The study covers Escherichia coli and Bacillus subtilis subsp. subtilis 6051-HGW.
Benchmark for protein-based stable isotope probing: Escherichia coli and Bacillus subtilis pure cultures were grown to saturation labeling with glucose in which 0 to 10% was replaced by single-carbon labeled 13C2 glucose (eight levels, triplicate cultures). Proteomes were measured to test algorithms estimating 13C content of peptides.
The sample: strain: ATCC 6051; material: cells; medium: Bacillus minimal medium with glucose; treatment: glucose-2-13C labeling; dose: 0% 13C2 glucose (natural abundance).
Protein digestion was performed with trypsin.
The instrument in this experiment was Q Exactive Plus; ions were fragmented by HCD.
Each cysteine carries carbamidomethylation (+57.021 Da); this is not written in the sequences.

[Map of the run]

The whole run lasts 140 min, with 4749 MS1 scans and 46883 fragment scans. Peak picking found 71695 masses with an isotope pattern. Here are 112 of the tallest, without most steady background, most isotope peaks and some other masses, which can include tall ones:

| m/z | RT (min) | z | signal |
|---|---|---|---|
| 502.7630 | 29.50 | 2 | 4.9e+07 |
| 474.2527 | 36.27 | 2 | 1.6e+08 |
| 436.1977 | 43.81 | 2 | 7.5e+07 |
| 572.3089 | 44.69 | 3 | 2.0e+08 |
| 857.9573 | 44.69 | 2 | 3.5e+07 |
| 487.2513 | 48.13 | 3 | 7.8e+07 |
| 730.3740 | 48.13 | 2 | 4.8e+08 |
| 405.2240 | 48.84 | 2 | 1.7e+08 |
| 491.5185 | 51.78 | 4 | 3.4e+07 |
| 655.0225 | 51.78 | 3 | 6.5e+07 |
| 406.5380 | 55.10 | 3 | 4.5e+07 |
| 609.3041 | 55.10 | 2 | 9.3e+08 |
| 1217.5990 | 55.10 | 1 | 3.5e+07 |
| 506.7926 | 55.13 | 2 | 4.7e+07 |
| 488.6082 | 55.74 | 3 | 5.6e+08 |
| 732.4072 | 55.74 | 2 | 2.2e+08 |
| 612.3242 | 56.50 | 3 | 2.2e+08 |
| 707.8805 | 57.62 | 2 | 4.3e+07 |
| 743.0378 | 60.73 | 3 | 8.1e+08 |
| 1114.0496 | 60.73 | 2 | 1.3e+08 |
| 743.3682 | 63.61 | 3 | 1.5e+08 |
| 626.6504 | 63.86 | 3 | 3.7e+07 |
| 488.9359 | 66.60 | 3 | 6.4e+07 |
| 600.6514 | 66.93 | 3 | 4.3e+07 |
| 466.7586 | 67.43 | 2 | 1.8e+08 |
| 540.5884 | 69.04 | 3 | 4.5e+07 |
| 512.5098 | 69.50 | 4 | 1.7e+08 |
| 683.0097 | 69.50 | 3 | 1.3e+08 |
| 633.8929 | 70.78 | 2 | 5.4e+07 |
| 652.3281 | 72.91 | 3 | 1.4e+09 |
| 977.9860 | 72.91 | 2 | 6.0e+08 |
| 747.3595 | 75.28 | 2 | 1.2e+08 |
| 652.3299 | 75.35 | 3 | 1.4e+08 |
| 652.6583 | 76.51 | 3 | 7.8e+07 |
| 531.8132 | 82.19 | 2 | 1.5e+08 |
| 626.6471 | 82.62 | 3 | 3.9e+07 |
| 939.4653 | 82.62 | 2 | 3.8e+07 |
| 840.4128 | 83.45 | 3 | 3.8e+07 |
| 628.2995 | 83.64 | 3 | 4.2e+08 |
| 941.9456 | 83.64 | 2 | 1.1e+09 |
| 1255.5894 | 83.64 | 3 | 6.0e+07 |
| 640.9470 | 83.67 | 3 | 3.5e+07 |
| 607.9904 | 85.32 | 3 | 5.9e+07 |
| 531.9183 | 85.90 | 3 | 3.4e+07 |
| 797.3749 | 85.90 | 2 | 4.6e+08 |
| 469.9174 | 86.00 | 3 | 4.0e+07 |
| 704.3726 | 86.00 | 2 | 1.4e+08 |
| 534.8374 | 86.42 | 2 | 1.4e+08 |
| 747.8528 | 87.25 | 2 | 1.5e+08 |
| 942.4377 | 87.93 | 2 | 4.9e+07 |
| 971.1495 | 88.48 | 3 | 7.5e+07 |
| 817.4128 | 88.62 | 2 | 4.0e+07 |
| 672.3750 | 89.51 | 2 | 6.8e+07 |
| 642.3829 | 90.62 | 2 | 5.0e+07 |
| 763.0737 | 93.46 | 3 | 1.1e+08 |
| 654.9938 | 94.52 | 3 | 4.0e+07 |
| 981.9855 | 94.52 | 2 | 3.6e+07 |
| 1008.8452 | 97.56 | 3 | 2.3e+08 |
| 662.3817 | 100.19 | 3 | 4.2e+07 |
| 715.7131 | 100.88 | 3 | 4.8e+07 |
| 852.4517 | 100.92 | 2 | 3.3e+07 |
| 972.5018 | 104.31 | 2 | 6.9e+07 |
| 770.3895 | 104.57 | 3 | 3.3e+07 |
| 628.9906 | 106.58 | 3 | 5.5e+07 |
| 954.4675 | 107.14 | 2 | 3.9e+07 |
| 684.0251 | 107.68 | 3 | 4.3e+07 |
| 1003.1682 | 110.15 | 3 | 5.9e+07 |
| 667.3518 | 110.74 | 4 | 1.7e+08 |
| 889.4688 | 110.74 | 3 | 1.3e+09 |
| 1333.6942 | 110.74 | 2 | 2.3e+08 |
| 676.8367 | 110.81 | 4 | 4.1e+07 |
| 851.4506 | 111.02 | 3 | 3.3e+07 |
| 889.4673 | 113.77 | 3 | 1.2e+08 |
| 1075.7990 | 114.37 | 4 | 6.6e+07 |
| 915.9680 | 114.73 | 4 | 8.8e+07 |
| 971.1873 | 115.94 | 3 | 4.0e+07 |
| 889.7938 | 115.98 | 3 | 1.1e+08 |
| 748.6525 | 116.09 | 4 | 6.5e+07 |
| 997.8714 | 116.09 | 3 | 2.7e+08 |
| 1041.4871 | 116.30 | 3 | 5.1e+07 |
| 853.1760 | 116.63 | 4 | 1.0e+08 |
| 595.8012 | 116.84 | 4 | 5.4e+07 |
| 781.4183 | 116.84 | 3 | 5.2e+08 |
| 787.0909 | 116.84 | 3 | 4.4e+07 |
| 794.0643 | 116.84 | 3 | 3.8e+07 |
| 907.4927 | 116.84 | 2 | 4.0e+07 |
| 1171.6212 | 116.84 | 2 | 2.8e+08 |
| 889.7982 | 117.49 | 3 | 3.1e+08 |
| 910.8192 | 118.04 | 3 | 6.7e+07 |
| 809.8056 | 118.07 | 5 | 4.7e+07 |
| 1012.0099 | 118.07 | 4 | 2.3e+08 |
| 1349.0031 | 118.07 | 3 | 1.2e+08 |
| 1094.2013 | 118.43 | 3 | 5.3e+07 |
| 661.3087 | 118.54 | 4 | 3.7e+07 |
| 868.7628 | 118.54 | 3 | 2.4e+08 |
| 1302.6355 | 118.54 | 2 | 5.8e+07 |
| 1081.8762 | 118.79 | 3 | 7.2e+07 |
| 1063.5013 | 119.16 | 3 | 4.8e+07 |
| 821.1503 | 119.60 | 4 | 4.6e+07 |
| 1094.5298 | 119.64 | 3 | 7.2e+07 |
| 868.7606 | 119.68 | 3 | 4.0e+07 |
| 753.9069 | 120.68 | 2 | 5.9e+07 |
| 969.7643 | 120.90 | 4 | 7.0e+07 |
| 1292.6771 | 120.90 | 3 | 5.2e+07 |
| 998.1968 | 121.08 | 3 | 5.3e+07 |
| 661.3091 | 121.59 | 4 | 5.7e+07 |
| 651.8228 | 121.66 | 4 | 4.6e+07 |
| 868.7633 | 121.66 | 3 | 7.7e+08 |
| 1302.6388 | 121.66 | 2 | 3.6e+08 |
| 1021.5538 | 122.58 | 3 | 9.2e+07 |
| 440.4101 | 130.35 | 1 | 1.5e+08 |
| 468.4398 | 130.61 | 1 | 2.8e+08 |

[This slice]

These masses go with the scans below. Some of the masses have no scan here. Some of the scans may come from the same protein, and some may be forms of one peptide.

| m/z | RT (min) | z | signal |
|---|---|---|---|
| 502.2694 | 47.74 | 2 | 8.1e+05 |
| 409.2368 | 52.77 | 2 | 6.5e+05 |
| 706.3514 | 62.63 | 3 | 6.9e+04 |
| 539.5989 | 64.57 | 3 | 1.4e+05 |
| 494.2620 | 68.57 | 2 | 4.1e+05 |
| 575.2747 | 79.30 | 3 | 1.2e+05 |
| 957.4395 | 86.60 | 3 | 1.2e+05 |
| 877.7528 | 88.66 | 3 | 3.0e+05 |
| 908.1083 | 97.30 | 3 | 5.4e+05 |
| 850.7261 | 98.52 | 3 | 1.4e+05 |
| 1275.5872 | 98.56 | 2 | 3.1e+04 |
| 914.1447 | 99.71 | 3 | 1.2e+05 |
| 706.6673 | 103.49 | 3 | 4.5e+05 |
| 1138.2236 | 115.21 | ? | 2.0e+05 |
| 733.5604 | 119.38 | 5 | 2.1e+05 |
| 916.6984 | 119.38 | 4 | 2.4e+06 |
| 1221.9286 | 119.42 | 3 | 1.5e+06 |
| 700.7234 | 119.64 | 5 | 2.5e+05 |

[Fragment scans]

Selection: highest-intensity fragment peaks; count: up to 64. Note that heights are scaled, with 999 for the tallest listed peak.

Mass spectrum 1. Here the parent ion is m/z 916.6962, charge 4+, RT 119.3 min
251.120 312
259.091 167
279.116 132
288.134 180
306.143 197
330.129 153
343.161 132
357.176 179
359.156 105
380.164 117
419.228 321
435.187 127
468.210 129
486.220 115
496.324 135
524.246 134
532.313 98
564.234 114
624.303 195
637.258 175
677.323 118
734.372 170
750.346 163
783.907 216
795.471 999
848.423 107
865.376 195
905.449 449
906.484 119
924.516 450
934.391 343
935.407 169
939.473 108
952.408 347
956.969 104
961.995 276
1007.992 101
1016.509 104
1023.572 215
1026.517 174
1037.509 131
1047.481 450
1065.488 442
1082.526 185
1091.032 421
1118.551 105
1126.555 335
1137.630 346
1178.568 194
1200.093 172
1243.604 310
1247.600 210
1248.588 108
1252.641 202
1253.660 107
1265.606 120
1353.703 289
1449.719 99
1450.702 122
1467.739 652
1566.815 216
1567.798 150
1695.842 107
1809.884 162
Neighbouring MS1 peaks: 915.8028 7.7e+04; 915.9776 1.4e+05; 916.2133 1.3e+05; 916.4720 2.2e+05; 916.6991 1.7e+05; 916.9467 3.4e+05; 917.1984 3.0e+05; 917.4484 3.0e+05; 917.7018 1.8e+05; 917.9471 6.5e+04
Putative peptide: MFTEQLDSIISFAEELNEVNTDNVEPTTHVLK - almost certain, 99%
Protein: Glutamyl-tRNA(Gln) amidotransferase subunit C (gatC, O06492)
Peak labels: 251.12 = a2; 259.09 = int. EE; 279.12 = b2; 288.13 = int. SFA-H2O; 306.14 = int. SFA; 330.13 = int. AEE; 343.16 = int. NEV; 357.18 = int. QLD; 359.16 = int. TEQ; 380.16 = b3; 419.23 = int. ISFA; 435.19 = int. SFAE; 486.22 = int. EQLD; 496.32 = y4; 637.26 = b5; 734.37 = y13++; 750.35 = b6; 783.91 = y14++; 795.47 = y7; 848.42 = y15++; 865.38 = b7; 905.45 = y16++; 924.52 = y8; 934.39 = b8-H2O; 952.41 = b8; 962.00 = y17++; 1023.57 = y9; 1026.52 = y18++; 1047.48 = b9-H2O; 1065.49 = b9; 1082.53 = y19-NH3++; 1091.03 = y19++; 1126.56 = y20++; 1137.63 = y10; 1178.57 = b10; 1200.09 = y21++; 1243.60 = y22++; 1247.60 = b11-H2O; 1248.59 = b11-NH3; 1252.64 = y11; 1265.61 = b11; 1353.70 = y12; 1449.72 = y13-H2O; 1450.70 = y13-NH3; 1467.74 = y13; 1566.82 = y14; 1695.84 = y15; 1809.88 = y16

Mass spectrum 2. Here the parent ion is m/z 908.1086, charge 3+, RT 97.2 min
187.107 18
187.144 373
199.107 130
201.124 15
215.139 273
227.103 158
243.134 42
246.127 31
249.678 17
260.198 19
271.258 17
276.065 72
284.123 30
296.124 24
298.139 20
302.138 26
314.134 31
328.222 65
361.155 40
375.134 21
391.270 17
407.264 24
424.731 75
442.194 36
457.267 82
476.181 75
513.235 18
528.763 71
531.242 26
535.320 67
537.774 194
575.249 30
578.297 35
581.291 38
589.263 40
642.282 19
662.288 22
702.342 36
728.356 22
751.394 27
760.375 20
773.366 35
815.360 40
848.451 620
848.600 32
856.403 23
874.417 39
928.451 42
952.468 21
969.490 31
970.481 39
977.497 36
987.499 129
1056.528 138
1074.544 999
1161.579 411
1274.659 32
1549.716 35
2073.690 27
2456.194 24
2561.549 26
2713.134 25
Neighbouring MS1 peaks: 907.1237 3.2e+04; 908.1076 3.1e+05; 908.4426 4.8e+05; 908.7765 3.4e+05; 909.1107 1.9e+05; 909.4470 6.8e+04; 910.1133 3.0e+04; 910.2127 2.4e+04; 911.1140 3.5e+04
Putative peptide: TILETDSNLSVDCLSPEPSEQFIK - almost certain, 99%
Protein: Transcriptional regulatory protein ComA (comA, P14204)
Peak labels: 187.11 = int. SV; 187.14 = a2; 199.11 = int. PE-CO; 201.12 = int. LS; 215.14 = b2; 227.10 = int. PE; 243.13 = int. LE; 260.20 = y2; 276.07 = int. DC; 296.12 = int. SPE-H2O; 314.13 = int. SPE; 328.22 = b3; 361.16 = int. CLS; 375.13 = int. VDC; 407.26 = y3; 424.73 = y7++; 442.19 = int. PSEQ; 457.27 = b4; 476.18 = int. DCLS; 528.76 = y9-H2O++; 535.32 = y4; 537.77 = y9++; 581.29 = y10++; 589.26 = int. PSEQF; 702.34 = int. PSEQFI; 751.39 = y6; 760.38 = b7; 848.45 = y7; 856.40 = b8-H2O; 874.42 = b8; 969.49 = b9-H2O; 970.48 = b9-NH3; 977.50 = y8; 987.50 = b9; 1056.53 = b10-H2O; 1074.54 = b10; 1161.58 = y10; 1274.66 = y11; 1549.72 = y13

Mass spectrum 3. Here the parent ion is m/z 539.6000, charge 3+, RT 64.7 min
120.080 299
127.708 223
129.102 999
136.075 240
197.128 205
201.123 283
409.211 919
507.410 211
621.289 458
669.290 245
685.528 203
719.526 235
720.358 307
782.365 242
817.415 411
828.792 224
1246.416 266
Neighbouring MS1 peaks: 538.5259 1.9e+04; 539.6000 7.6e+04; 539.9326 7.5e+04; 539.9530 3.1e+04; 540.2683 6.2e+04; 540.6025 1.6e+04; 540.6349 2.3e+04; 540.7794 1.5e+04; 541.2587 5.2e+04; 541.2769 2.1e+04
Putative peptide: EDEAGKGLPVEDVMK - about even, 60%; or something else - about even, 40%
Protein: Glutamyl-tRNA(Gln) amidotransferase subunit C (gatC, O06492), if the peptide is right
Peak labels: 129.10 = y1-H2O; 197.13 = int. PV; 409.21 = y7++; 621.29 = y5; 669.29 = b7-H2O; 720.36 = y6; 782.37 = b8-H2O; 817.42 = y7

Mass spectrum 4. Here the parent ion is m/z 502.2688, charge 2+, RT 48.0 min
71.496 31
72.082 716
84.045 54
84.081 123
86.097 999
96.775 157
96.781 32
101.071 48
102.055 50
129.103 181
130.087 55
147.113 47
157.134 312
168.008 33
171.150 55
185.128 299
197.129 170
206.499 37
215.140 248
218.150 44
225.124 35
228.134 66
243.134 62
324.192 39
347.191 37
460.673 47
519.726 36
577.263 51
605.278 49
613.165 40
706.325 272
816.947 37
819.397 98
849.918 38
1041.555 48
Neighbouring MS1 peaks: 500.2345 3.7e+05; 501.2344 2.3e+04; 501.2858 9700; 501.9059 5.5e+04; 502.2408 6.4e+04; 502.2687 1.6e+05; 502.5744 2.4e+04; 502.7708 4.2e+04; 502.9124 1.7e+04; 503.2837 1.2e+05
Putative peptide: LAITEEEAK - almost certain, 99%
Protein: Glutamyl-tRNA(Gln) amidotransferase subunit C (gatC, O06492)
Peak labels: 84.05 = E-H2O immonium; 84.08 = K-NH3 immonium; 86.10 = L/I immonium; 102.06 = E immonium; 129.10 = y1-H2O; 130.09 = y1-NH3; 147.11 = y1; 157.13 = a2; 185.13 = b2; 197.13 = int. IT-H2O; 215.14 = int. IT; 218.15 = y2; 347.19 = y3; 605.28 = y5; 706.33 = y6

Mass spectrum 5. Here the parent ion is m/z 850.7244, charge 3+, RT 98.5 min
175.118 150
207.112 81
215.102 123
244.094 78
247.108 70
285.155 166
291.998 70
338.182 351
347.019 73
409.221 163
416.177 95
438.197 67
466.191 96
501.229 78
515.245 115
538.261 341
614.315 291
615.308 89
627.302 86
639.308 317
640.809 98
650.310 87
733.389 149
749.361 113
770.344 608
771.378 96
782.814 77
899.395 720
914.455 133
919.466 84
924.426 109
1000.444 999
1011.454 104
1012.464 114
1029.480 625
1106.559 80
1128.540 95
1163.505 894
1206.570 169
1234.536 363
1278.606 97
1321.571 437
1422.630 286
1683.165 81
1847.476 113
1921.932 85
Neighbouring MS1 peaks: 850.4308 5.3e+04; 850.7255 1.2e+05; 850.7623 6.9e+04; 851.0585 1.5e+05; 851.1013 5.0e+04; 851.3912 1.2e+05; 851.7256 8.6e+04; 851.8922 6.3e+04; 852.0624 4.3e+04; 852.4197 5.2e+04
Putative peptide: QGVSELSNVDVTSAYTEMTEAYR - almost certain, 99%
Protein: Flagellar hook-basal body complex protein FlhO (flhO, P39752)
Peak labels: 175.12 = y1; 215.10 = int. VD; 285.16 = b3; 338.18 = y2; 409.22 = y3; 416.18 = int. SNVD; 501.23 = b5; 538.26 = y4; 614.32 = b6; 639.31 = y5; 770.34 = y6; 899.40 = y7; 914.46 = b9; 1000.44 = y8; 1012.46 = b10-NH3; 1029.48 = b10; 1128.54 = b11; 1163.51 = y9; 1234.54 = y10; 1321.57 = y11; 1422.63 = y12

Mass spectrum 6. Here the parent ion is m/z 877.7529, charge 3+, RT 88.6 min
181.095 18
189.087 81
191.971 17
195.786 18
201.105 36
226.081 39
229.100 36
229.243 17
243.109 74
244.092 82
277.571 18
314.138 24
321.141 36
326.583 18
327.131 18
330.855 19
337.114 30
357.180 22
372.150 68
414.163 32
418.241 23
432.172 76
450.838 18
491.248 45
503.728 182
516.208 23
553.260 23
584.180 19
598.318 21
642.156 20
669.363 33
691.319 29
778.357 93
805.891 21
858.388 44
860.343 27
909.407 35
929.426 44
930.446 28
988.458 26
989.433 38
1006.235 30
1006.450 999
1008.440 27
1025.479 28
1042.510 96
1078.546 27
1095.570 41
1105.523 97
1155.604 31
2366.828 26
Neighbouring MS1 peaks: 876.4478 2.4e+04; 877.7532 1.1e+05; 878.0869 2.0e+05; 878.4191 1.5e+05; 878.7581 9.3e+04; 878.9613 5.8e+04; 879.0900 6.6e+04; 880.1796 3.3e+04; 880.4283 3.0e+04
Putative peptide: STDQPTDIALIENQVPMSAETNEK - almost certain, 99%
Protein: Flagellar hook-basal body complex protein FlhO (flhO, P39752)
Peak labels: 189.09 = b2; 201.11 = int. PM-CO; 229.10 = int. PM; 243.11 = int. NQ; 244.09 = int. DQ; 314.14 = int. PTD; 357.18 = int. IEN; 372.15 = int. ENQ; 414.16 = b4-H2O; 432.17 = b4; 491.25 = y4; 503.73 = y9++; 553.26 = y10++; 691.32 = y6; 778.36 = y7; 858.39 = b8; 909.41 = y8; 929.43 = b9; 988.46 = y9-H2O; 989.43 = y9-NH3; 1006.45 = y9; 1025.48 = b10-NH3; 1042.51 = b10; 1105.52 = y10; 1155.60 = b11

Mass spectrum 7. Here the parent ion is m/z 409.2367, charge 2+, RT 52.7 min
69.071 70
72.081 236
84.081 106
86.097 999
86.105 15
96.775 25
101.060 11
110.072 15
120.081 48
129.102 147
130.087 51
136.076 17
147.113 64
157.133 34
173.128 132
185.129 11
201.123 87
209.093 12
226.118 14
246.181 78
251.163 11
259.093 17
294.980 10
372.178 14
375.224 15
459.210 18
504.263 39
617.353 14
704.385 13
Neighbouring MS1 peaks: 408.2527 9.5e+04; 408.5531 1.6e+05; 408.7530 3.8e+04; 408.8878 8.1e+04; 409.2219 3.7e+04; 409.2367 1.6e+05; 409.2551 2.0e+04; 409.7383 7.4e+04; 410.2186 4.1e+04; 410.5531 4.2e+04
Putative peptide: ISIEEVK - almost certain, 99%
Protein: Glutamyl-tRNA(Gln) amidotransferase subunit C (gatC, O06492)
Peak labels: 72.08 = V immonium; 84.08 = K-NH3 immonium; 86.10 = L/I immonium; 129.10 = y1-H2O; 130.09 = y1-NH3; 147.11 = y1; 173.13 = a2; 201.12 = b2; 246.18 = y2; 259.09 = int. EE; 372.18 = int. IEE; 375.22 = y3; 459.21 = int. SIEE; 504.26 = y4; 617.35 = y5; 704.39 = y6

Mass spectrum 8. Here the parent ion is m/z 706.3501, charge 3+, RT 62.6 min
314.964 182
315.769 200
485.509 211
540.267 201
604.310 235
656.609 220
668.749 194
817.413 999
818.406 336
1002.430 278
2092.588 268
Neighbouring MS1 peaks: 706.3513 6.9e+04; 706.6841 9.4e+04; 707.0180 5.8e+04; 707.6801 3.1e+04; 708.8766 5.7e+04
Putative peptide: NVMREDEAGKGLPVEDVMK - about even, 60%; or something else - about even, 40%
Protein: Glutamyl-tRNA(Gln) amidotransferase subunit C (gatC, O06492), if the peptide is right
Peak labels: 540.27 = int. PVEDV; 817.41 = y7; 1002.43 = b9

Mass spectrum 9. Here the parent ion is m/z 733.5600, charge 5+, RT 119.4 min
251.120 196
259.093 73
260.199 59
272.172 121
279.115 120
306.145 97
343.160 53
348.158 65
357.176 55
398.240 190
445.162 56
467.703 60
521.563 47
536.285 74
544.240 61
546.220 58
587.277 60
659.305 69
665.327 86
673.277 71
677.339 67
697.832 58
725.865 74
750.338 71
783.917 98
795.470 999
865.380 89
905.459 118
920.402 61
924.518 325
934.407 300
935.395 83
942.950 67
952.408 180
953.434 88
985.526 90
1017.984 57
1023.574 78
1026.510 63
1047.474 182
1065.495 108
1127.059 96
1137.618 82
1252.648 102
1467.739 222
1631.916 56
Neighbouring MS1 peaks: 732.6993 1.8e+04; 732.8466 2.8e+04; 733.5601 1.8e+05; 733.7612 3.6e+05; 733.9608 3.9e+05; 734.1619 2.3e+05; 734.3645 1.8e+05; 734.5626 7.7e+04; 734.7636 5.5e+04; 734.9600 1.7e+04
The same neutral mass as scan 1, at another charge and at about the same time. Shared peaks include scan 1's y8, y9, y10, y11, y13, y14++, y16++ and y18++.
Putative peptide: MFTEQLDSIISFAEELNEVNTDNVEPTTHVLK - highly likely, 90%
Protein: Glutamyl-tRNA(Gln) amidotransferase subunit C (gatC, O06492)
Peak labels: 251.12 = a2; 259.09 = int. EE; 260.20 = y2; 279.12 = b2; 306.15 = int. SFA; 343.16 = int. NEV; 357.18 = int. QLD; 398.24 = y7++; 536.29 = int. PTTHV; 725.87 = y13-NH3++; 750.34 = b6; 783.92 = y14++; 795.47 = y7; 865.38 = b7; 905.46 = y16++; 924.52 = y8; 934.41 = b8-H2O; 935.40 = b8-NH3; 952.41 = b8; 1017.98 = y18-NH3++; 1023.57 = y9; 1026.51 = y18++; 1047.47 = b9-H2O; 1065.50 = b9; 1137.62 = y10; 1252.65 = y11; 1467.74 = y13

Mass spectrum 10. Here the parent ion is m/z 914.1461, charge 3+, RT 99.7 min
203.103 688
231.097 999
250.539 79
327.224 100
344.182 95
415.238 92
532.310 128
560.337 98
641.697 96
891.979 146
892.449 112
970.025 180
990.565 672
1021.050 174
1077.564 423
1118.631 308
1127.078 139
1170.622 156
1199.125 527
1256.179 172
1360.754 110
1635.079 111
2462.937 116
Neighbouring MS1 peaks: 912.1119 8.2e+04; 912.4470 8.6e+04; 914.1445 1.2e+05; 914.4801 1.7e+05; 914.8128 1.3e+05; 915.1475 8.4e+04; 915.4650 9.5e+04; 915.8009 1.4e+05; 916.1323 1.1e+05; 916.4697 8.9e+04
Putative peptide: TEIGSVNTGVYMQELKPLFTQGSLK - highly likely, 90%
Protein: Flagellar hook-basal body complex protein FlhO (flhO, P39752)
Peak labels: 203.10 = a2; 231.10 = b2; 344.18 = b3; 532.31 = y5; 891.98 = y15++; 970.03 = y17++; 990.57 = y9; 1077.56 = y19++; 1170.62 = y21++; 1199.13 = y22++

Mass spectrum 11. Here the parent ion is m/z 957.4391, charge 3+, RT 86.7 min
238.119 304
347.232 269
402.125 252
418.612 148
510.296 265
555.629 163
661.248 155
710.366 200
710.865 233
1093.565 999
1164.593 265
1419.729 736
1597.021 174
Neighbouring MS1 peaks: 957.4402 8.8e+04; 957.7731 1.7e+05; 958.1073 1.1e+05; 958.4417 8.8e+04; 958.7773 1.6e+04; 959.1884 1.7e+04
Putative peptide: DGNDLYSTADGNDLPSAAGNNQVAYSLK - about even, 60%; or something else - about even, 40%
Protein: Flagellar hook-basal body complex protein FlhO (flhO, P39752), if the peptide is right
Peak labels: 347.23 = y3; 402.13 = b4; 510.30 = y4; 661.25 = b6-NH3; 710.37 = y14++; 710.87 = y14++ 13C; 1093.57 = y10; 1164.59 = y11; 1419.73 = y14

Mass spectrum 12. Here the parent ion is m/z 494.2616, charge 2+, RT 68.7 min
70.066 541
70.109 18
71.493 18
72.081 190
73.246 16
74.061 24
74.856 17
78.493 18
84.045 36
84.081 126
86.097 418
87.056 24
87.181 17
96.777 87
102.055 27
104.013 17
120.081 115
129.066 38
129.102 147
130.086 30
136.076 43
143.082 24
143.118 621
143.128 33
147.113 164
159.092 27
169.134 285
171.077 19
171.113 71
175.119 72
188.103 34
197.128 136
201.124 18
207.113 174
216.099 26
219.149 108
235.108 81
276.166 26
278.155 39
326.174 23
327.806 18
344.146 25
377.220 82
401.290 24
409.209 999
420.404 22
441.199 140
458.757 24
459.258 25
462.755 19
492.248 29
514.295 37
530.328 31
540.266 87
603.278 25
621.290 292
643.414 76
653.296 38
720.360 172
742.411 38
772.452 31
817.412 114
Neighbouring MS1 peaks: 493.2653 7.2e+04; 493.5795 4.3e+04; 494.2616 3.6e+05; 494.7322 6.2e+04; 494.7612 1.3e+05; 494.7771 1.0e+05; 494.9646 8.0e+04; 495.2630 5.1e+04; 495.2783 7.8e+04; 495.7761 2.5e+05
Putative peptide: GLPVEDVMK - almost certain, 99%
Protein: Glutamyl-tRNA(Gln) amidotransferase subunit C (gatC, O06492)
Peak labels: 70.07 = P immonium; 72.08 = V immonium; 84.05 = E-H2O immonium; 84.08 = K-NH3 immonium; 86.10 = L/I immonium; 102.06 = E immonium; 129.10 = y1-H2O; 130.09 = y1-NH3; 143.12 = a2; 147.11 = y1; 169.13 = int. PV-CO; 171.11 = b2; 197.13 = int. PV; 278.16 = y2; 344.15 = int. VED; 377.22 = y3; 409.21 = y7++; 441.20 = int. PVED; 492.25 = y4; 540.27 = int. PVEDV; 603.28 = y5-H2O; 621.29 = y5; 720.36 = y6; 817.41 = y7

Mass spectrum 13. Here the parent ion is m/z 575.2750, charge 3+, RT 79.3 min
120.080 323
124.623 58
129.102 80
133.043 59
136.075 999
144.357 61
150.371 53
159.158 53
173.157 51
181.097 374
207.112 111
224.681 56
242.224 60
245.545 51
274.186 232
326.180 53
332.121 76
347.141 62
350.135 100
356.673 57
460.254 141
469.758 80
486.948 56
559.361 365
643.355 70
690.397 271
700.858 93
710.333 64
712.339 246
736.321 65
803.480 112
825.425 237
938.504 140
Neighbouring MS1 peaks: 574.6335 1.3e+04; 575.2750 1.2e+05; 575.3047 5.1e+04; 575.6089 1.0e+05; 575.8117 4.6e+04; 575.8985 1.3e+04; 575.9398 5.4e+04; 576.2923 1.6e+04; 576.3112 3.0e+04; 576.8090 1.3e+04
Putative peptide: YCDSFIILHN(deam)GEVR - almost certain, 98%
Protein: ABC-type transporter ATP-binding protein EcsA (ecsA, P55339)
Peak labels: 120.08 = F immonium; 133.04 = C(cam) immonium; 136.08 = Y immonium; 274.19 = y2; 350.14 = int. DSF; 356.67 = y6++; 460.25 = y4; 469.76 = y8++; 643.36 = y11++; 700.86 = y12++; 712.34 = y6; 825.43 = y7; 938.50 = y8

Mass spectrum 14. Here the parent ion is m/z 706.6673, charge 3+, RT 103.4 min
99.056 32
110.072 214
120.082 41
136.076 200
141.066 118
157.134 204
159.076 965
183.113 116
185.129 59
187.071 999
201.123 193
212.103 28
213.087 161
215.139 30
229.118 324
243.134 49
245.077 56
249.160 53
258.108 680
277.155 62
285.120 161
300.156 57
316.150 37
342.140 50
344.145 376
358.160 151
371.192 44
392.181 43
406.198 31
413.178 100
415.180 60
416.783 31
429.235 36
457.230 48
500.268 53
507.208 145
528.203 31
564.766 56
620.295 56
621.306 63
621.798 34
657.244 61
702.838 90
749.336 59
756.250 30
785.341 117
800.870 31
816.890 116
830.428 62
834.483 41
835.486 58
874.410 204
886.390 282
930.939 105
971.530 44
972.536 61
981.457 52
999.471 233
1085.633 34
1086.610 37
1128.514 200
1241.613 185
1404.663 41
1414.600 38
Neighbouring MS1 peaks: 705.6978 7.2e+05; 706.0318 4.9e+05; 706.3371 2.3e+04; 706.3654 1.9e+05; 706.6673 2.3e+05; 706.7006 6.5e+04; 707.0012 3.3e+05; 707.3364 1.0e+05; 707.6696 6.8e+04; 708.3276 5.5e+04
Putative peptide: DAALDDLYLELTKEDAGHE - almost certain, 99%
Protein: ABC-type transporter ATP-binding protein EcsA (ecsA, P55339)
Peak labels: 110.07 = H immonium; 136.08 = Y immonium; 157.13 = int. AL-CO; 159.08 = a2; 185.13 = int. AL; 187.07 = b2; 201.12 = int. LD-CO; 215.14 = int. LT; 229.12 = int. LD; 243.13 = int. LE; 245.08 = int. ED; 249.16 = int. LY-CO; 258.11 = b3; 277.16 = int. LY; 285.12 = y2; 300.16 = int. ALD; 342.14 = y3; 344.15 = int. LDD; 371.19 = b4; 392.18 = int. DLY; 406.20 = int. YLE; 413.18 = y4; 415.18 = int. ALDD; 457.23 = int. LDDL; 507.21 = int. DDLY; 528.20 = y5; 564.77 = y10++; 621.31 = y11++; 657.24 = y6; 702.84 = y12++; 785.34 = y7; 816.89 = y14++; 874.41 = y15++; 886.39 = y8; 930.94 = y16++; 981.46 = y9-H2O; 999.47 = y9; 1128.51 = y10; 1241.61 = y11; 1404.66 = y12

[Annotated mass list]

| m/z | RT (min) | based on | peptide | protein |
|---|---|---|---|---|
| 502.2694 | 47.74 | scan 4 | LAITEEEAK | gatC |
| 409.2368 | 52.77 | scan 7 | ISIEEVK | gatC |
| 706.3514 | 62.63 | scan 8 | NVMREDEAGKGLPVEDVMK (uncertain) | gatC, if the peptide is right |
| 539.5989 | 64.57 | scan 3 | EDEAGKGLPVEDVMK (uncertain) | gatC, if the peptide is right |
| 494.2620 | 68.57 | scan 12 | GLPVEDVMK | gatC |
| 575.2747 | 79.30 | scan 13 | YCDSFIILHN(deam)GEVR | ecsA |
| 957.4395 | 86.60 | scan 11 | DGNDLYSTADGNDLPSAAGNNQVAYSLK (uncertain) | flhO, if the peptide is right |
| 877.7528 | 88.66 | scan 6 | STDQPTDIALIENQVPMSAETNEK | flhO |
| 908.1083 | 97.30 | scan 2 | TILETDSNLSVDCLSPEPSEQFIK | comA |
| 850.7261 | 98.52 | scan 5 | QGVSELSNVDVTSAYTEMTEAYR | flhO |
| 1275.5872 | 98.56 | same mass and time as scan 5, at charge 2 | QGVSELSNVDVTSAYTEMTEAYR | flhO |
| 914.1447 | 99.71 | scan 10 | TEIGSVNTGVYMQELKPLFTQGSLK | flhO |
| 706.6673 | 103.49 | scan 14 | DAALDDLYLELTKEDAGHE | ecsA |
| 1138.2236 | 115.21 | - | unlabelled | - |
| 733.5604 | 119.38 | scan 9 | MFTEQLDSIISFAEELNEVNTDNVEPTTHVLK | gatC |
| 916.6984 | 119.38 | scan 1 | MFTEQLDSIISFAEELNEVNTDNVEPTTHVLK | gatC |
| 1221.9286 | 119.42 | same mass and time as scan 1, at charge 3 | MFTEQLDSIISFAEELNEVNTDNVEPTTHVLK | gatC |
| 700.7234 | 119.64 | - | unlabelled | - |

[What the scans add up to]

- Scans 1, 4, 7, 9 and 12: 4 peptides of Glutamyl-tRNA(Gln) amidotransferase subunit C (gatC, O06492). These scans cover residues 4-10, 18-58 and 71-79 of its 96 residues. Scans 3 and 8 may belong here too.
- Scans 5, 6 and 10: 3 peptides of Flagellar hook-basal body complex protein FlhO (flhO, P39752). These scans cover residues 63-111 and 222-244 of its 270 residues. Scan 11 may belong here too.
- Scans 13 and 14: 2 peptides of ABC-type transporter ATP-binding protein EcsA (ecsA, P55339). These scans cover residues 200-213 and 229-247 of its 247 residues.